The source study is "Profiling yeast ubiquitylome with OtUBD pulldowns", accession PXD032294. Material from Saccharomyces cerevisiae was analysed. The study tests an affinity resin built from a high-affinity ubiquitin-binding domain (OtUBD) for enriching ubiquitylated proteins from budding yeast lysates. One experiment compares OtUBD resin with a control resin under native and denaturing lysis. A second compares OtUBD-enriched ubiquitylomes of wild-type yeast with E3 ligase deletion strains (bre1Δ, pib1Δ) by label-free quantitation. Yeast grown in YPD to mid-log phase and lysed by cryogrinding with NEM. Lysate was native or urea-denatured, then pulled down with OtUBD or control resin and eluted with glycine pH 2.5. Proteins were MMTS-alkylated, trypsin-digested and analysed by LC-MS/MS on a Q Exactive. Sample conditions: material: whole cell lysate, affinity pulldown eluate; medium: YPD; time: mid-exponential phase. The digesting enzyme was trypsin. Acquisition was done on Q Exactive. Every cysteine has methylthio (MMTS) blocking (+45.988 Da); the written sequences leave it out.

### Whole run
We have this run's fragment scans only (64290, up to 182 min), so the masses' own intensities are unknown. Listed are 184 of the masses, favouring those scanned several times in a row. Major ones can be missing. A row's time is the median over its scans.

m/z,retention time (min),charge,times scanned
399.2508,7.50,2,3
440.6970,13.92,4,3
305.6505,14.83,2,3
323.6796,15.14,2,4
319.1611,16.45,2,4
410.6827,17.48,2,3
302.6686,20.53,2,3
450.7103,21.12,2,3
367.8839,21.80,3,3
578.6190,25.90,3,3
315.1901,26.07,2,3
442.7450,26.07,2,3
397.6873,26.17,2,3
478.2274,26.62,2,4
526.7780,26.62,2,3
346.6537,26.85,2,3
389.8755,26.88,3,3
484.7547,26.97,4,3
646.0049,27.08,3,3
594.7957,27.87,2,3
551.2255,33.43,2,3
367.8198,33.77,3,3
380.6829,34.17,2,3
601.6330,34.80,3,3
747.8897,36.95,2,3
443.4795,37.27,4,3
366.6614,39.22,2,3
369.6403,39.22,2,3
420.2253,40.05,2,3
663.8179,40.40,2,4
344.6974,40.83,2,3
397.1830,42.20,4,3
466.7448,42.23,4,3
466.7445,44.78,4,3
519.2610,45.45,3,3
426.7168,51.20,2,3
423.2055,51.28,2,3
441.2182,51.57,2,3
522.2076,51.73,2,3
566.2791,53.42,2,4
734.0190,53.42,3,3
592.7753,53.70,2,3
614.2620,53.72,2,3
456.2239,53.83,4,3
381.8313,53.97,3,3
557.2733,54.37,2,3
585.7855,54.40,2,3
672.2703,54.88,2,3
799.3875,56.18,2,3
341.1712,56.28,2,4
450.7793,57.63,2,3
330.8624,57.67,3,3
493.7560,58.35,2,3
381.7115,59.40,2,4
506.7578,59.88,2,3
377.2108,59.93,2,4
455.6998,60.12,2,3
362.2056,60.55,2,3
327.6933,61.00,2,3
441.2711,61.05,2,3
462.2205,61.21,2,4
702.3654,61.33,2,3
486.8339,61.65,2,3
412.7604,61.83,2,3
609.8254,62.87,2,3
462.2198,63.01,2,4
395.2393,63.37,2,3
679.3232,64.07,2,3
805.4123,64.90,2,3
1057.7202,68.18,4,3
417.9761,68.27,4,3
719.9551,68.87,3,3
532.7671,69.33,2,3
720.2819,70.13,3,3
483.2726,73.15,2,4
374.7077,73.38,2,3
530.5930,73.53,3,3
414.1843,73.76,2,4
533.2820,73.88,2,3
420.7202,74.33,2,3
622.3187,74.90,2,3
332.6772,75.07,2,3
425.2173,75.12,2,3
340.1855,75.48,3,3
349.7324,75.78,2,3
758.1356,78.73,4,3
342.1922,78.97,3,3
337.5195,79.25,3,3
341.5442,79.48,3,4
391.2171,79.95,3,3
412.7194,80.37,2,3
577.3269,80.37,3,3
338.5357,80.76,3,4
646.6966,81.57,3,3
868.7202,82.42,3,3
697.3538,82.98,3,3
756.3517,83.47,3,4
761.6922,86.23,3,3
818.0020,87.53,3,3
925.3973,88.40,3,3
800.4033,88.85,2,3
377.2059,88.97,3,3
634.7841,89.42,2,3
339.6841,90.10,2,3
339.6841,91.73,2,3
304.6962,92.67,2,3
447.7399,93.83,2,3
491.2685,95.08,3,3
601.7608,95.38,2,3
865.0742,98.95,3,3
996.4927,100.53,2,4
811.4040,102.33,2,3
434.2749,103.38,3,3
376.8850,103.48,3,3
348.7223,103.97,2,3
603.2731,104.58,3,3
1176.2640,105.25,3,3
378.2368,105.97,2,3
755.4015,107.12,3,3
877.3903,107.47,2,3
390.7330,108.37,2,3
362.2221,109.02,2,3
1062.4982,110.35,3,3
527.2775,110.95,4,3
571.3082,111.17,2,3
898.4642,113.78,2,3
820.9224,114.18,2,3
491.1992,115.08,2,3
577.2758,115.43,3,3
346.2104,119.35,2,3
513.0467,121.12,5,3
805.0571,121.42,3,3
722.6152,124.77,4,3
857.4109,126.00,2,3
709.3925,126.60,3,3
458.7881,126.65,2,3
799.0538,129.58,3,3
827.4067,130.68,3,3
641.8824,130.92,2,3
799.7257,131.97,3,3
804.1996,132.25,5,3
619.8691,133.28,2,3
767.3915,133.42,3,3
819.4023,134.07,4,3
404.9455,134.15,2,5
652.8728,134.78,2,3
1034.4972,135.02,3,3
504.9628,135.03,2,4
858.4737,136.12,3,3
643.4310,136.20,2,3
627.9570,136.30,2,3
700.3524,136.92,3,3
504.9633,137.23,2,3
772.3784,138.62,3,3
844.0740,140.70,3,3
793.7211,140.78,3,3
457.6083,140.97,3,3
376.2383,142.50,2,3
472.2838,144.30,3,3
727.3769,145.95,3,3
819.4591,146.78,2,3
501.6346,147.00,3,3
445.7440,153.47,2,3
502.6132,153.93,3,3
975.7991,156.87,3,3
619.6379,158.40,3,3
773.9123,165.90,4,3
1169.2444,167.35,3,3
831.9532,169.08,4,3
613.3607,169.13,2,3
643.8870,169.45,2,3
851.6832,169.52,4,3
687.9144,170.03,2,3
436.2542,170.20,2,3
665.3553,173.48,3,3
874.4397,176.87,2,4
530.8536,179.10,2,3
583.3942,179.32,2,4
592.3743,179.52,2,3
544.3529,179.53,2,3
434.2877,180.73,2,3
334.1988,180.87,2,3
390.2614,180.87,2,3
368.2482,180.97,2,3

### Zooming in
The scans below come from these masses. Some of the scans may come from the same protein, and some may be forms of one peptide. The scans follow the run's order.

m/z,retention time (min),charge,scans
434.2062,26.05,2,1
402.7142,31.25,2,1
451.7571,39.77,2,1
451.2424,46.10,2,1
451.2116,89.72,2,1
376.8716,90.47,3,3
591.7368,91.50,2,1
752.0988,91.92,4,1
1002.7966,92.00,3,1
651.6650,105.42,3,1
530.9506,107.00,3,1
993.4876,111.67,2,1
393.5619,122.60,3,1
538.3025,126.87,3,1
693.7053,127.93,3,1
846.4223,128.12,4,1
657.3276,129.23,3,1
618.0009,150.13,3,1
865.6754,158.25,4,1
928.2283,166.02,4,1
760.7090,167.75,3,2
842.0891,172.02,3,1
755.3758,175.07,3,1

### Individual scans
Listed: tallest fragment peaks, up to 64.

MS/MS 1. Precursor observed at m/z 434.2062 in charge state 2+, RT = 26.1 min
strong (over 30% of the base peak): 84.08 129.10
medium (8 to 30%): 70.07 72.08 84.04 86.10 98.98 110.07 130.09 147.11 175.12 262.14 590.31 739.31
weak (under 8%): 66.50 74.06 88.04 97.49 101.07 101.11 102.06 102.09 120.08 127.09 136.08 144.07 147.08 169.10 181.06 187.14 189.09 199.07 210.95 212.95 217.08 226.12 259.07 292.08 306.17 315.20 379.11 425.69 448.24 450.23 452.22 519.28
Fragment matches: 147.11 -> y_1, 262.14 -> y_2, 448.24 -> y_4, 519.28 -> y_5, 590.31 -> y_6, 739.31 -> y_7, 129.10 -> y_1-H2O, 130.09 -> y_1-NH3, 101.11 -> a_1, 425.69 -> p-NH3++, 292.08 -> int. CAA, 379.11 -> int. CAAS, 72.08 -> immonium V, 84.08 -> immonium K-NH3, 88.04 -> immonium D
Likeliest peptide: KCAASVDK (confident, 99%)
Source protein: Glutamate synthase [NADH] (GLT1, Q12680)

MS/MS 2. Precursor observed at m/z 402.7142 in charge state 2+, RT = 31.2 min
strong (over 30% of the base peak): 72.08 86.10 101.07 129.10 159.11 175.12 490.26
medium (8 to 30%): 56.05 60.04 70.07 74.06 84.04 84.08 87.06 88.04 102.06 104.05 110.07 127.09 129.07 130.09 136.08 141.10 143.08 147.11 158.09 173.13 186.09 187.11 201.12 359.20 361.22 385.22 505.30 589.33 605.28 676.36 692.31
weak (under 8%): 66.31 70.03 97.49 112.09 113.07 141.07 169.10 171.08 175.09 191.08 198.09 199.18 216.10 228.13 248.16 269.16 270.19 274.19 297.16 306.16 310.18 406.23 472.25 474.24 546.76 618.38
Fragment matches: 175.12 -> y_1, 274.19 -> y_2, 361.22 -> y_3, 490.26 -> y_4, 589.33 -> y_5, 676.36 -> y_6, 129.07 -> b_2, 216.10 -> b_3, 158.09 -> y_1-NH3, 472.25 -> y_4-H2O, 198.09 -> b_3-H2O, 297.16 -> b_4-H2O, 101.07 -> a_2, 60.04 -> immonium S, 72.08 -> immonium V, 84.04 -> immonium E-H2O, 102.06 -> immonium E, 112.09 -> immonium R-NH3
Likeliest peptide: GASVESVR (confident, 99%)
Source protein: Protein SPA2 (SPA2, P23201)

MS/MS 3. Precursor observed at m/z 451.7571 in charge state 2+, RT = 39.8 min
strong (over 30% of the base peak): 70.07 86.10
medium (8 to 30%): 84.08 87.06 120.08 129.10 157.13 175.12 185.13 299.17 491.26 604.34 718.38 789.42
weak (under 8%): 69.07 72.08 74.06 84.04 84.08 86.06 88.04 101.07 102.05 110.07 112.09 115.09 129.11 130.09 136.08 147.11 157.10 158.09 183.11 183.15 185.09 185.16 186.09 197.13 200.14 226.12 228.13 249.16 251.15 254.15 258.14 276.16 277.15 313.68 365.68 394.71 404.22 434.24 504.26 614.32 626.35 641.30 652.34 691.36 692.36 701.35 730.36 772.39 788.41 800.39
Fragment matches: 175.12 -> y_1, 276.16 -> y_2, 404.22 -> y_3, 491.26 -> y_4, 604.34 -> y_5, 718.38 -> y_6, 789.42 -> y_7, 185.13 -> b_2, 299.17 -> b_3, 158.09 -> y_1-NH3, 701.35 -> y_6-NH3, 772.39 -> y_7-NH3, 157.13 -> a_2, 186.09 -> int. AN, 200.14 -> int. NL-CO, 228.13 -> int. NL, 74.06 -> immonium T, 84.04 -> immonium Q-NH3, 86.10 -> immonium L/I, 87.06 -> immonium N, 101.07 -> immonium Q, 112.09 -> immonium R-NH3
Likeliest peptide: LANLSQTR (confident, 99%)
Source protein: Protein SPA2 (SPA2, P23201)

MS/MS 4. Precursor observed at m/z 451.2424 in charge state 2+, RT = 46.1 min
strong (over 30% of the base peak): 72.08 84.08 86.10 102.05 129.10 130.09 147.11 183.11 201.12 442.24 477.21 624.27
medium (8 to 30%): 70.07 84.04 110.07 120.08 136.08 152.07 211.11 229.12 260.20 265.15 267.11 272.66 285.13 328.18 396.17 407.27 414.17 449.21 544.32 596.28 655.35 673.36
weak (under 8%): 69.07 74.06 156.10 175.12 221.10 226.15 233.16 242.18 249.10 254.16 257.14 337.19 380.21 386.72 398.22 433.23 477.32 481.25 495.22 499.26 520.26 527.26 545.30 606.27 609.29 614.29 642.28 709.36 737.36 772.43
Fragment matches: 147.11 -> y_1, 260.20 -> y_2, 407.27 -> y_3, 544.32 -> y_4, 272.66 -> y_4++, 673.36 -> y_5, 337.19 -> y_5++, 772.43 -> y_6, 386.72 -> y_6++, 229.12 -> b_2, 495.22 -> b_4, 642.28 -> b_5, 129.10 -> y_1-H2O, 130.09 -> y_1-NH3, 242.18 -> y_2-H2O, 655.35 -> y_5-H2O, 328.18 -> y_5-H2O++, 211.11 -> b_2-H2O, 477.21 -> b_4-H2O, 624.27 -> b_5-H2O, 737.36 -> b_6-H2O, 102.05 -> a_1, 201.12 -> a_2, 614.29 -> a_5, 442.24 -> p-H2O++, 249.10 -> int. EH-H2O, 257.14 -> int. HF-CO, 267.11 -> int. EH, 285.13 -> int. HF, 396.17 -> int. EHF-H2O, 398.22 -> int. HFI, 414.17 -> int. EHF, 527.26 -> int. EHFI, 72.08 -> immonium V, 84.04 -> immonium E-H2O, 84.08 -> immonium K-NH3, 86.10 -> immonium L/I, 110.07 -> immonium H, 120.08 -> immonium F
Likeliest peptide: EVEHFIK (confident, 99%)
Source protein: Delta(7)-sterol 5(6)-desaturase ERG3 (ERG3, P32353)

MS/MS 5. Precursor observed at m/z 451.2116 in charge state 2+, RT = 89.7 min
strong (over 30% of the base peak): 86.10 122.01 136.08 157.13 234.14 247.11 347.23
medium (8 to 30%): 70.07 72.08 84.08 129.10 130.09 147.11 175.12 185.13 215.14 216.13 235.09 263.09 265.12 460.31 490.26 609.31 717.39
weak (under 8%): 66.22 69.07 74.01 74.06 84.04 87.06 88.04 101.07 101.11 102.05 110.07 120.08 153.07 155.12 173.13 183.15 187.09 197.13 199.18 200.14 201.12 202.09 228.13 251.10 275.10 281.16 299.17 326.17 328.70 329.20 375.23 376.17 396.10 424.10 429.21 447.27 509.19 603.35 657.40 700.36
Fragment matches: 147.11 -> y_1, 234.14 -> y_2, 347.23 -> y_3, 460.31 -> y_4, 609.31 -> y_5, 129.10 -> y_1-H2O, 130.09 -> y_1-NH3, 216.13 -> y_2-H2O, 275.10 -> b_2-H2O, 424.10 -> b_3-H2O, 102.05 -> a_1, 265.12 -> a_2, 173.13 -> int. LS-CO, 201.12 -> int. LS, 235.09 -> int. CI-CO, 263.09 -> int. CI, 376.17 -> int. CIL, 84.04 -> immonium E-H2O, 84.08 -> immonium K-NH3, 86.10 -> immonium L/I, 101.11 -> immonium K, 136.08 -> immonium Y
Likeliest peptide: EYCILSK (confident, 99%)
Source protein: Glutamate synthase [NADH] (GLT1, Q12680)

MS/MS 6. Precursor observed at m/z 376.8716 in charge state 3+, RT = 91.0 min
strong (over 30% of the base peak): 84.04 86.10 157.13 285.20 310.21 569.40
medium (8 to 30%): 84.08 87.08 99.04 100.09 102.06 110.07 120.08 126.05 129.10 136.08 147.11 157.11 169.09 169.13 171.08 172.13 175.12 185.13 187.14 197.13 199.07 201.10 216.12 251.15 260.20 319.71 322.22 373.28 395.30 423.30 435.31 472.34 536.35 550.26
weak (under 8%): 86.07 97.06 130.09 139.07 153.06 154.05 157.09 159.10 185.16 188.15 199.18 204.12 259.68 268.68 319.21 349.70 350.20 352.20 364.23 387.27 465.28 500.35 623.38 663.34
Fragment matches: no assignments
Likeliest peptide: unidentified

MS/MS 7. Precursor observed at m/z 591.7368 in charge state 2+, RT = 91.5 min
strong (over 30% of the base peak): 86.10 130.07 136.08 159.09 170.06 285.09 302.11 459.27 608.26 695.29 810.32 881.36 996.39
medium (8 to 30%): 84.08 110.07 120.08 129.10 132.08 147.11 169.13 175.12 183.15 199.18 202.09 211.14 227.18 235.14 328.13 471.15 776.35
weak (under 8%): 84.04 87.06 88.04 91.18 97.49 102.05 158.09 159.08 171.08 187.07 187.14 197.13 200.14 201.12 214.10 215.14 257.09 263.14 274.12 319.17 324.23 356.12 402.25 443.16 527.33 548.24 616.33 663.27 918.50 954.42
Fragment matches: 175.12 -> y_1, 402.25 -> y_4, 459.27 -> y_5, 608.26 -> y_6, 695.29 -> y_7, 810.32 -> y_8, 881.36 -> y_9, 996.39 -> y_10, 302.11 -> b_2, 158.09 -> y_1-NH3, 274.12 -> a_2, 159.08 -> int. DA-CO, 187.07 -> int. DA, 86.10 -> immonium L/I, 88.04 -> immonium D, 159.09 -> immonium W
Likeliest peptide: WDADSCGGGLR (confident, 99%)
Source protein: Mannan endo-1,6-alpha-mannosidase DCW1 (DCW1, P36091)

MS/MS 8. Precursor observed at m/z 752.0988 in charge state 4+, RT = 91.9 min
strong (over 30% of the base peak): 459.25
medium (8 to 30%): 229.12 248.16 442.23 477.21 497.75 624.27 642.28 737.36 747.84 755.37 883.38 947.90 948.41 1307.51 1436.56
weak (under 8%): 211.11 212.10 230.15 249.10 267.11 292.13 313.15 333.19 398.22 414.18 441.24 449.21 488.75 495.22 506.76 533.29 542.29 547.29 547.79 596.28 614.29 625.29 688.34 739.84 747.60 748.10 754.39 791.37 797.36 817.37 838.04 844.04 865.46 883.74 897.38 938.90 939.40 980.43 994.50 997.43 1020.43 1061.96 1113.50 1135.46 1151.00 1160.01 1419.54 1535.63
Against scan 4, this peptide measures about 2103.90 Da heavier. Recurring here: that scan's b_2, b_4 and b_5.
Fragment matches: 248.16 -> y_2, 459.25 -> y_4, 817.37 -> y_7, 980.43 -> y_8, 739.84 -> y_12++, 797.36 -> y_13++, 883.38 -> y_15++, 947.90 -> y_16++, 997.43 -> y_17++, 1061.96 -> y_18++, 229.12 -> b_2, 495.22 -> b_4, 642.28 -> b_5, 755.37 -> b_6, 442.23 -> b_7++, 506.76 -> b_8++, 230.15 -> y_2-H2O, 441.24 -> y_4-H2O, 938.90 -> y_16-H2O++, 939.40 -> y_16-NH3++, 211.11 -> b_2-H2O, 477.21 -> b_4-H2O, 624.27 -> b_5-H2O, 737.36 -> b_6-H2O, 865.46 -> b_7-H2O, 994.50 -> b_8-H2O, 497.75 -> b_8-H2O++, 547.29 -> b_9-H2O++, 948.41 -> b_16-NH3++, 1151.00 -> b_19-NH3++, 614.29 -> a_5, 747.60 -> p-H2O++++, 747.84 -> p-NH3++++, 212.10 -> int. PN, 249.10 -> int. EH-H2O, 267.11 -> int. EH, 313.15 -> int. PNT, 398.22 -> int. HFI, 414.18 -> int. EHF, 547.79 -> b_9-H2O++ isotope, 748.10 -> p-NH3++++ isotope
Likeliest peptide: EVEHFIKEVEGDDNDRIYENDPNTK (confident, 99%)
Source protein: Delta(7)-sterol 5(6)-desaturase ERG3 (ERG3, P32353)

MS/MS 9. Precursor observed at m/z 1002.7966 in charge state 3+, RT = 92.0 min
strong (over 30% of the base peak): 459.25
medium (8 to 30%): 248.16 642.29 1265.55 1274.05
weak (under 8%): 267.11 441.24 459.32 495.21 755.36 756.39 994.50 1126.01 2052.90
Fragment matches: 248.16 -> y_2, 459.25 -> y_4, 1126.01 -> y_19++, 495.21 -> b_4, 642.29 -> b_5, 755.36 -> b_6, 1274.05 -> b_21++, 441.24 -> y_4-H2O, 994.50 -> b_8-H2O, 1265.55 -> b_21-NH3++, 267.11 -> int. EH
Likeliest peptide: EVEHFIKEVEGDDNDRIYENDPNTK picked at isotope +1 (possible, 60%)
Source protein: Delta(7)-sterol 5(6)-desaturase ERG3 (ERG3, P32353), if the peptide is right

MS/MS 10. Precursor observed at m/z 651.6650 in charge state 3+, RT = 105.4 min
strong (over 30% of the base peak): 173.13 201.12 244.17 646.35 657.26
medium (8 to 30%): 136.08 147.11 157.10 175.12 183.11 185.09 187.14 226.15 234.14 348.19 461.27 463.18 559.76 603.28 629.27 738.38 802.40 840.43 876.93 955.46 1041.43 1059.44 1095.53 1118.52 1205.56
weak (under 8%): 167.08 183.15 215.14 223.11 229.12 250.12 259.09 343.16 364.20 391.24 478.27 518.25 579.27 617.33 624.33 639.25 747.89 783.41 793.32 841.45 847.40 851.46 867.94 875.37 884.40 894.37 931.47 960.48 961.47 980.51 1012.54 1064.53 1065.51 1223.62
Fragment matches: 147.11 -> y_1, 234.14 -> y_2, 348.19 -> y_3, 461.27 -> y_4, 624.33 -> y_5, 738.38 -> y_6, 851.46 -> y_7, 980.51 -> y_8, 1095.53 -> y_9, 1223.62 -> y_10, 747.89 -> y_13++, 876.93 -> y_15++, 201.12 -> b_2, 867.94 -> y_15-H2O++, 183.11 -> b_2-H2O, 840.43 -> b_8-H2O, 955.46 -> b_9-H2O, 173.13 -> a_2, 136.08 -> immonium Y
Likeliest peptide: TVEEASLKDEINYLNSK (confident, 99%)
Source protein: Protein SPA2 (SPA2, P23201)

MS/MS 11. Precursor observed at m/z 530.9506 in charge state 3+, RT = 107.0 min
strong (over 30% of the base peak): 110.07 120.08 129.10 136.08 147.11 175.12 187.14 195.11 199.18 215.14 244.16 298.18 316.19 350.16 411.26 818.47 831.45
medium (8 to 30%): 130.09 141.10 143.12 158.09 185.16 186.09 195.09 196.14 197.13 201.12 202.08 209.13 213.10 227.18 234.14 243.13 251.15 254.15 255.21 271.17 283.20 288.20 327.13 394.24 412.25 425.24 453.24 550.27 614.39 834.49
Fragment matches: no assignments
Likeliest peptide: not identified

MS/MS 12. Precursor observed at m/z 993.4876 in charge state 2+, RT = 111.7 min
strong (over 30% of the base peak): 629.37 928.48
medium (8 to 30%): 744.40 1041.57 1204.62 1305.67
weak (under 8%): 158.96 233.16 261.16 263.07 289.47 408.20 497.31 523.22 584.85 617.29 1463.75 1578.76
Fragment matches: 629.37 -> y_6, 744.40 -> y_7, 928.48 -> y_9, 1041.57 -> y_10, 1204.62 -> y_11, 1305.67 -> y_12, 1463.75 -> y_14, 1578.76 -> y_15, 261.16 -> b_2, 408.20 -> b_3, 523.22 -> b_4, 617.29 -> b_6-CH4SO, 233.16 -> a_2, 263.07 -> int. M[Oxidation]D
Likeliest peptide: FLM[Oxidation]DGTTYLPSN[Deamidated]GGIVQR (confident, 99%)
Source protein: Glutamate synthase [NADH] (GLT1, Q12680)

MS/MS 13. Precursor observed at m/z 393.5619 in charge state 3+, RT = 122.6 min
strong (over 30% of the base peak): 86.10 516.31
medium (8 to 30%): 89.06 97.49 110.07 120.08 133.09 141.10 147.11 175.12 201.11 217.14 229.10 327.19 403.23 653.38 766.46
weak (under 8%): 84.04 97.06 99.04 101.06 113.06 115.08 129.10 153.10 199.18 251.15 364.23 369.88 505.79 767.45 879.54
Fragment matches: 175.12 -> y_1, 403.23 -> y_3, 516.31 -> y_4, 653.38 -> y_5, 327.19 -> y_5++, 766.46 -> y_6, 879.54 -> y_7, 505.79 -> y_8++, 369.88 -> y_9+++, 141.10 -> a_2, 201.11 -> int. PM-CO, 229.10 -> int. PM, 251.15 -> int. LH, 364.23 -> int. ILH, 86.10 -> immonium L/I, 110.07 -> immonium H
Likeliest peptide: APMILHILDR (confident, 99%)
Source protein: Transcription initiation factor TFIID subunit 2 (TAF2, P23255)

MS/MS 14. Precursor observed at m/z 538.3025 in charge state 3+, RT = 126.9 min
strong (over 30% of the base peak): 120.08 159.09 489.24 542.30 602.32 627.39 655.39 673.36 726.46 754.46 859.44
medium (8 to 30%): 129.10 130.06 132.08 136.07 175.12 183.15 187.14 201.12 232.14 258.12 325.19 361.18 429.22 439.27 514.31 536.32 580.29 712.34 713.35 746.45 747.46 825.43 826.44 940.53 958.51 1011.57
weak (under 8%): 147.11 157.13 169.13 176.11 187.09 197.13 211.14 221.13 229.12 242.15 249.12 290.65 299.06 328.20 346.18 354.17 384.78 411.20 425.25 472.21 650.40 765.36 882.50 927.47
Fragment matches: 175.12 -> y_1, 232.14 -> y_2, 361.18 -> y_3, 489.24 -> y_4, 602.32 -> y_5, 673.36 -> y_6, 859.44 -> y_7, 958.51 -> y_8, 429.22 -> b_4, 542.30 -> b_5, 655.39 -> b_6, 328.20 -> b_6++, 754.46 -> b_7, 940.53 -> b_8, 1011.57 -> b_9, 472.21 -> y_4-NH3, 411.20 -> b_4-H2O, 514.31 -> a_5, 627.39 -> a_6, 726.46 -> a_7, 201.12 -> int. SL, 242.15 -> int. IQ, 258.12 -> int. WA, 159.09 -> immonium W
Likeliest peptide: RGQSLIVWAIQEGR (confident, 99%)
Source protein: Glutamate synthase [NADH] (GLT1, Q12680)

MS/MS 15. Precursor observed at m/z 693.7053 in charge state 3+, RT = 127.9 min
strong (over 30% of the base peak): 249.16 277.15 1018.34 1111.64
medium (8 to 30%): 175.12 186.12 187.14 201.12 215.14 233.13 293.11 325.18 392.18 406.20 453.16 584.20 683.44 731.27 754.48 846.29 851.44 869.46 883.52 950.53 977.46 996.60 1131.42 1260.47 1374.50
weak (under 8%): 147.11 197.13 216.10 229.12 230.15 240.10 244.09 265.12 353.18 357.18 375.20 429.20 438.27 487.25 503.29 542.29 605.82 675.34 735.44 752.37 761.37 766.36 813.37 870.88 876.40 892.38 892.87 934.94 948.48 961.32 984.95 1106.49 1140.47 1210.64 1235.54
Fragment matches: 147.11 -> y_1, 735.44 -> y_6, 950.53 -> y_8, 1210.64 -> y_10, 605.82 -> y_10++, 869.46 -> b_8, 230.15 -> y_2-H2O, 752.37 -> b_7-H2O, 851.44 -> b_8-H2O, 948.48 -> b_9-H2O
Likeliest peptide: VM[Oxidation]VHLSSVPYSQFVQITK (possible, 60%)
Source protein: Transcription initiation factor TFIID subunit 2 (TAF2, P23255), if the peptide is right
Further peaks fit a co-eluting peptide: IYEIGKNELGDDFMCER (3+), giving 175.12 -> y_1, 277.15 -> b_2, 406.20 -> b_3, 453.16 -> y_3, 584.20 -> y_4, 731.27 -> y_5, 846.29 -> y_6, 961.32 -> y_7, 1018.34 -> y_8, 1131.42 -> y_9, 1260.47 -> y_10

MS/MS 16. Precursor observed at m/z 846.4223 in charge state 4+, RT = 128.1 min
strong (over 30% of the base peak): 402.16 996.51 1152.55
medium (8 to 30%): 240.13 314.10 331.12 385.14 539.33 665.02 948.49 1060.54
Fragment matches: 996.51 -> y_19++, 331.12 -> b_3, 402.16 -> b_4, 314.10 -> b_3-NH3, 385.14 -> b_4-NH3
Likeliest peptide: NSEAIVEQDFEKPPIGSTFTGSSRPISWSSK picked at isotope +1 (possible, 60%)
Source protein: Transcription initiation factor TFIID subunit 2 (TAF2, P23255), if the peptide is right

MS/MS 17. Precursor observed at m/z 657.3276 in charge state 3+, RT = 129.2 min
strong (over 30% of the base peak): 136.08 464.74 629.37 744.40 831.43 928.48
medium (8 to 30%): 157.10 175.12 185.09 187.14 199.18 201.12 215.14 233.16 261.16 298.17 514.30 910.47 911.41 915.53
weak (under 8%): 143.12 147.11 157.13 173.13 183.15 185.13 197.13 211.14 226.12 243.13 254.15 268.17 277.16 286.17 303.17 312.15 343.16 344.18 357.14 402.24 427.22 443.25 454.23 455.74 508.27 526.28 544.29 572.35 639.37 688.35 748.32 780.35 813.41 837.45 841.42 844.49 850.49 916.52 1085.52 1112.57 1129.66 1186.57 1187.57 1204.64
Relative to scan 12, this peptide measures about 16.00 Da lighter. The peaks in common include scan 12's b_2, y_6, y_7, y_9 and y_11.
Fragment matches: 175.12 -> y_1, 303.17 -> y_2, 402.24 -> y_3, 572.35 -> y_5, 629.37 -> y_6, 744.40 -> y_7, 831.43 -> y_8, 928.48 -> y_9, 464.74 -> y_9++, 1204.64 -> y_11, 261.16 -> b_2, 813.41 -> y_8-H2O, 910.47 -> y_9-H2O, 455.74 -> y_9-H2O++, 748.32 -> b_7-H2O, 233.16 -> a_2, 157.10 -> int. PS-CO, 183.15 -> int. LP-CO, 185.09 -> int. PS, 211.14 -> int. LP, 298.17 -> int. LPS, 343.16 -> int. N[Deamidated]GGI, 357.14 -> int. PSN[Deamidated]G, 136.08 -> immonium Y
Likeliest peptide: FLMDGTTYLPSN[Deamidated]GGIVQR (confident, 99%)
Source protein: Glutamate synthase [NADH] (GLT1, Q12680)

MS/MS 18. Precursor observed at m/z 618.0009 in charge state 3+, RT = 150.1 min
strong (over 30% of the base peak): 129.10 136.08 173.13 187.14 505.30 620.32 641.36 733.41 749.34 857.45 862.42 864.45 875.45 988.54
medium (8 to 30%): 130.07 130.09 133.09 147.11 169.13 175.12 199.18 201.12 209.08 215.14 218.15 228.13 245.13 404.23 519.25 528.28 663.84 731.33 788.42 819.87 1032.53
Fragment matches: 147.11 -> y_1, 218.15 -> y_2, 505.30 -> y_5, 620.32 -> y_6, 733.41 -> y_7, 864.45 -> y_8, 528.28 -> b_6, 641.36 -> b_7, 788.42 -> b_8, 875.45 -> b_9, 988.54 -> b_10, 129.10 -> y_1-H2O, 130.09 -> y_1-NH3, 201.12 -> y_2-NH3, 857.45 -> b_9-H2O
Likeliest peptide: KPSGTGLFSLMIDSSIAK (confident, 99%)
Source protein: Protein SPA2 (SPA2, P23201)

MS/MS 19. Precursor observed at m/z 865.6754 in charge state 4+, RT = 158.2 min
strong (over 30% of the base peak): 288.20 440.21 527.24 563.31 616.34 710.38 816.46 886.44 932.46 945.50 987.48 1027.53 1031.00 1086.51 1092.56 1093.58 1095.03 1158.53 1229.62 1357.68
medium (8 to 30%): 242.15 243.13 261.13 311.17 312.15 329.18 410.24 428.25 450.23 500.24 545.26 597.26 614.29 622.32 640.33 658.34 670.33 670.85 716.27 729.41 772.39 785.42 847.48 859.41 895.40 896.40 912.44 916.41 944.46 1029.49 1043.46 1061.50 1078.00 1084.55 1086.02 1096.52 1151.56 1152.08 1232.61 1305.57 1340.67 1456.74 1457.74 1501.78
Fragment matches: 288.20 -> y_2, 616.34 -> y_5, 816.46 -> y_7, 945.50 -> y_8, 1092.56 -> y_9, 1229.62 -> y_10, 1357.68 -> y_11, 1456.74 -> y_12, 785.42 -> y_13++, 886.44 -> y_15++, 987.48 -> y_17++, 1031.00 -> y_18++, 1095.03 -> y_19++, 1151.56 -> y_20++, 243.13 -> b_2, 545.26 -> b_5, 658.34 -> b_6, 772.39 -> b_7, 859.41 -> b_8, 1158.53 -> b_11, 1340.67 -> y_11-NH3, 670.33 -> y_11-H2O++, 1086.02 -> y_19-H2O++, 1086.51 -> y_19-NH3++, 312.15 -> b_3-H2O, 440.21 -> b_4-H2O, 527.24 -> b_5-H2O, 640.33 -> b_6-H2O, 912.44 -> b_9-H2O, 242.15 -> int. IQ, 329.18 -> int. ISQ
Likeliest peptide: EISQSINSANNIQSSDSDLVQHFESLAQEIR (probable, 90%)
Source protein: Putative glycosyltransferase HOC1 (HOC1, P47124)

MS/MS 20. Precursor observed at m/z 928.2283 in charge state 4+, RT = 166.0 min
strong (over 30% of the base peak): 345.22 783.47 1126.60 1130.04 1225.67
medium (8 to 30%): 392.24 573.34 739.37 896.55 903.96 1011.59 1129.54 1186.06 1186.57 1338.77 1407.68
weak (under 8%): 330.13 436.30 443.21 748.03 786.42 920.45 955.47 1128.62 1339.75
Fragment matches: no assignments
Likeliest peptide: no reliable match

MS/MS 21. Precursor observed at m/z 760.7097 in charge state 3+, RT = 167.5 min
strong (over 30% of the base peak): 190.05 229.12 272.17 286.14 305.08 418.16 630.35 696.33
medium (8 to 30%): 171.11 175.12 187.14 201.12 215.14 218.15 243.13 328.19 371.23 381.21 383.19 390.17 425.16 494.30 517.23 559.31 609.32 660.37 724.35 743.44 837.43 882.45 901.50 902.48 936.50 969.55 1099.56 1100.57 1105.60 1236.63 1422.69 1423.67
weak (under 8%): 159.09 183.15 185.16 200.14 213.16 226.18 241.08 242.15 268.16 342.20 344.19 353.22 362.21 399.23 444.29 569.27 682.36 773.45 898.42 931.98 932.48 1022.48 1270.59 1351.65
Fragment matches: 218.15 -> y_2, 381.21 -> y_3, 494.30 -> y_4, 609.32 -> y_5, 724.35 -> y_6, 837.43 -> y_7, 936.50 -> y_8, 1099.56 -> y_9, 1236.63 -> y_10, 1351.65 -> y_11, 1422.69 -> y_12, 882.45 -> y_15++, 931.98 -> y_16++, 190.05 -> b_1, 305.08 -> b_2, 418.16 -> b_3, 517.23 -> b_4, 200.14 -> y_2-H2O, 201.12 -> y_2-NH3, 241.08 -> b_2-CH4SO, 390.17 -> a_3, 171.11 -> int. VA, 185.16 -> int. LV-CO, 213.16 -> int. LV, 215.14 -> int. LE-CO, 229.12 -> int. DL, 243.13 -> int. LE, 286.14 -> int. VAD, 328.19 -> int. DLV, 342.20 -> int. VLE, 932.48 -> y_16++ isotope, 1100.57 -> y_9 isotope
Likeliest peptide: [Acetyl]-M[Oxidation]DLVLEVADHYVLDDLYAK (confident, 99%)
Source protein: Delta(7)-sterol 5(6)-desaturase ERG3 (ERG3, P32353)
Further peaks fit a co-eluting peptide: VSTSVGTVIGQFGFGTLADIVGR (3+), giving 175.12 -> y_1, 444.29 -> y_4, 630.35 -> y_6, 743.44 -> y_7, 901.50 -> y_9, 1105.60 -> y_11

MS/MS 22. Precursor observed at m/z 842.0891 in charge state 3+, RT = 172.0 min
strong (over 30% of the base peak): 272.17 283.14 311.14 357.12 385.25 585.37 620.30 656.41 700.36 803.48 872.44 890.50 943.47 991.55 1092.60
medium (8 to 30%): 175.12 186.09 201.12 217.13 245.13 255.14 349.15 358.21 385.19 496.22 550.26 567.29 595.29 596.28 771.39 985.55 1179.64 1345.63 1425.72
Fragment matches: 175.12 -> y_1, 272.17 -> y_2, 385.25 -> y_3, 585.37 -> y_5, 656.41 -> y_6, 803.48 -> y_7, 890.50 -> y_8, 991.55 -> y_9, 1092.60 -> y_10, 1179.64 -> y_11, 1425.72 -> y_13, 311.14 -> b_2, 496.22 -> b_4, 595.29 -> b_5, 1345.63 -> b_11, 255.14 -> y_2-NH3, 283.14 -> a_2, 567.29 -> a_5, 186.09 -> int. GQ, 201.12 -> int. SL, 217.13 -> int. PF-CO, 245.13 -> int. PF, 349.15 -> int. YGQ, 358.21 -> int. PFL
Likeliest peptide: FYGQVPFLFDMSTTSFASLLPR (confident, 99%)
Source protein: Delta(7)-sterol 5(6)-desaturase ERG3 (ERG3, P32353)

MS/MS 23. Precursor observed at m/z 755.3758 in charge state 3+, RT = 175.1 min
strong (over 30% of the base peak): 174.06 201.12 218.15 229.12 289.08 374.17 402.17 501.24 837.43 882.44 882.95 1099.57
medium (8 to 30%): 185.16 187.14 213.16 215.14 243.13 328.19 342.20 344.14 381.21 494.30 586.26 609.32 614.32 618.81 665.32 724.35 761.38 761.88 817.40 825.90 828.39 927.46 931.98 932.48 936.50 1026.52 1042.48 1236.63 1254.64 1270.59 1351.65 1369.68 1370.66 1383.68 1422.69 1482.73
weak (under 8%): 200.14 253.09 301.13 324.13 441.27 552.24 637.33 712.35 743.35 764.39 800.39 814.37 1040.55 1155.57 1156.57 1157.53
Relative to scan 21, this peptide measures about 16.00 Da lighter. The peaks in common include that scan's y_7, y_8, y_9, y_10, y_11, y_12, y_15++ and y_16++. Moved by the same mass: that scan's b_2 to 289.08, b_3 to 402.17, b_4 to 501.24.
Fragment matches: 218.15 -> y_2, 381.21 -> y_3, 494.30 -> y_4, 609.32 -> y_5, 724.35 -> y_6, 837.43 -> y_7, 936.50 -> y_8, 1099.57 -> y_9, 1236.63 -> y_10, 618.81 -> y_10++, 1351.65 -> y_11, 1422.69 -> y_12, 761.38 -> y_13++, 825.90 -> y_14++, 882.44 -> y_15++, 931.98 -> y_16++, 174.06 -> b_1, 289.08 -> b_2, 402.17 -> b_3, 501.24 -> b_4, 614.32 -> b_5, 200.14 -> y_2-H2O, 201.12 -> y_2-NH3, 761.88 -> b_13-H2O++, 374.17 -> a_3, 185.16 -> int. LV-CO, 213.16 -> int. LV, 215.14 -> int. LE-CO, 229.12 -> int. DL, 243.13 -> int. LE, 253.09 -> int. DH, 301.13 -> int. HY, 324.13 -> int. ADH, 328.19 -> int. DLV, 342.20 -> int. VLE, 344.14 -> int. LDD, 441.27 -> int. DLVL, 882.95 -> y_15++ isotope, 932.48 -> y_16++ isotope
Likeliest peptide: [Acetyl]-MDLVLEVADHYVLDDLYAK (confident, 99%)
Source protein: Delta(7)-sterol 5(6)-desaturase ERG3 (ERG3, P32353)

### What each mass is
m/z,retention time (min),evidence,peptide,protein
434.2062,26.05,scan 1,KCAASVDK,GLT1
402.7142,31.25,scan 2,GASVESVR,SPA2
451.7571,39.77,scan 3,LANLSQTR,SPA2
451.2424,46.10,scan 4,EVEHFIK,ERG3
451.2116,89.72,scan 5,EYCILSK,GLT1
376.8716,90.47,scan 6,no label,-
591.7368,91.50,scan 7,WDADSCGGGLR,DCW1
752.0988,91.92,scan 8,EVEHFIKEVEGDDNDRIYENDPNTK,ERG3
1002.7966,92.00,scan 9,EVEHFIKEVEGDDNDRIYENDPNTK picked at isotope +1 (uncertain),"ERG3, if the peptide is right"
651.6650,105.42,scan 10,TVEEASLKDEINYLNSK,SPA2
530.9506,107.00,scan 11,no label,-
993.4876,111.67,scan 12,FLM[Oxidation]DGTTYLPSN[Deamidated]GGIVQR,GLT1
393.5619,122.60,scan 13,APMILHILDR,TAF2
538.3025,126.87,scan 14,RGQSLIVWAIQEGR,GLT1
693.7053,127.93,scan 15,VM[Oxidation]VHLSSVPYSQFVQITK (uncertain),"TAF2, if the peptide is right"
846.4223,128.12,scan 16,NSEAIVEQDFEKPPIGSTFTGSSRPISWSSK picked at isotope +1 (uncertain),"TAF2, if the peptide is right"
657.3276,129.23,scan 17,FLMDGTTYLPSN[Deamidated]GGIVQR,GLT1
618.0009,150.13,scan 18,KPSGTGLFSLMIDSSIAK,SPA2
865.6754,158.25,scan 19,EISQSINSANNIQSSDSDLVQHFESLAQEIR,HOC1
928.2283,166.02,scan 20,no label,-
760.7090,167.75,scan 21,[Acetyl]-M[Oxidation]DLVLEVADHYVLDDLYAK,ERG3
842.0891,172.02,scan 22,FYGQVPFLFDMSTTSFASLLPR,ERG3
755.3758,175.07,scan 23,[Acetyl]-MDLVLEVADHYVLDDLYAK,ERG3

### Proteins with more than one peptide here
- Scans 1, 5, 12, 14 and 17: 4 peptides of Glutamate synthase [NADH] (GLT1, Q12680). These scans cover residues 1993-1999 and 2094-2133 of its 2145 residues.
- Scans 2, 3, 10 and 18: 4 peptides of Protein SPA2 (SPA2, P23201). These scans cover residues 98-105, 616-633, 863-870 and 1448-1464 of its 1466 residues.
- Scans 4, 8, 21, 22 and 23: 4 peptides of Delta(7)-sterol 5(6)-desaturase ERG3 (ERG3, P32353). These scans cover residues 1-19, 65-86 and 338-362 of its 365 residues. Scan 9 may belong here too.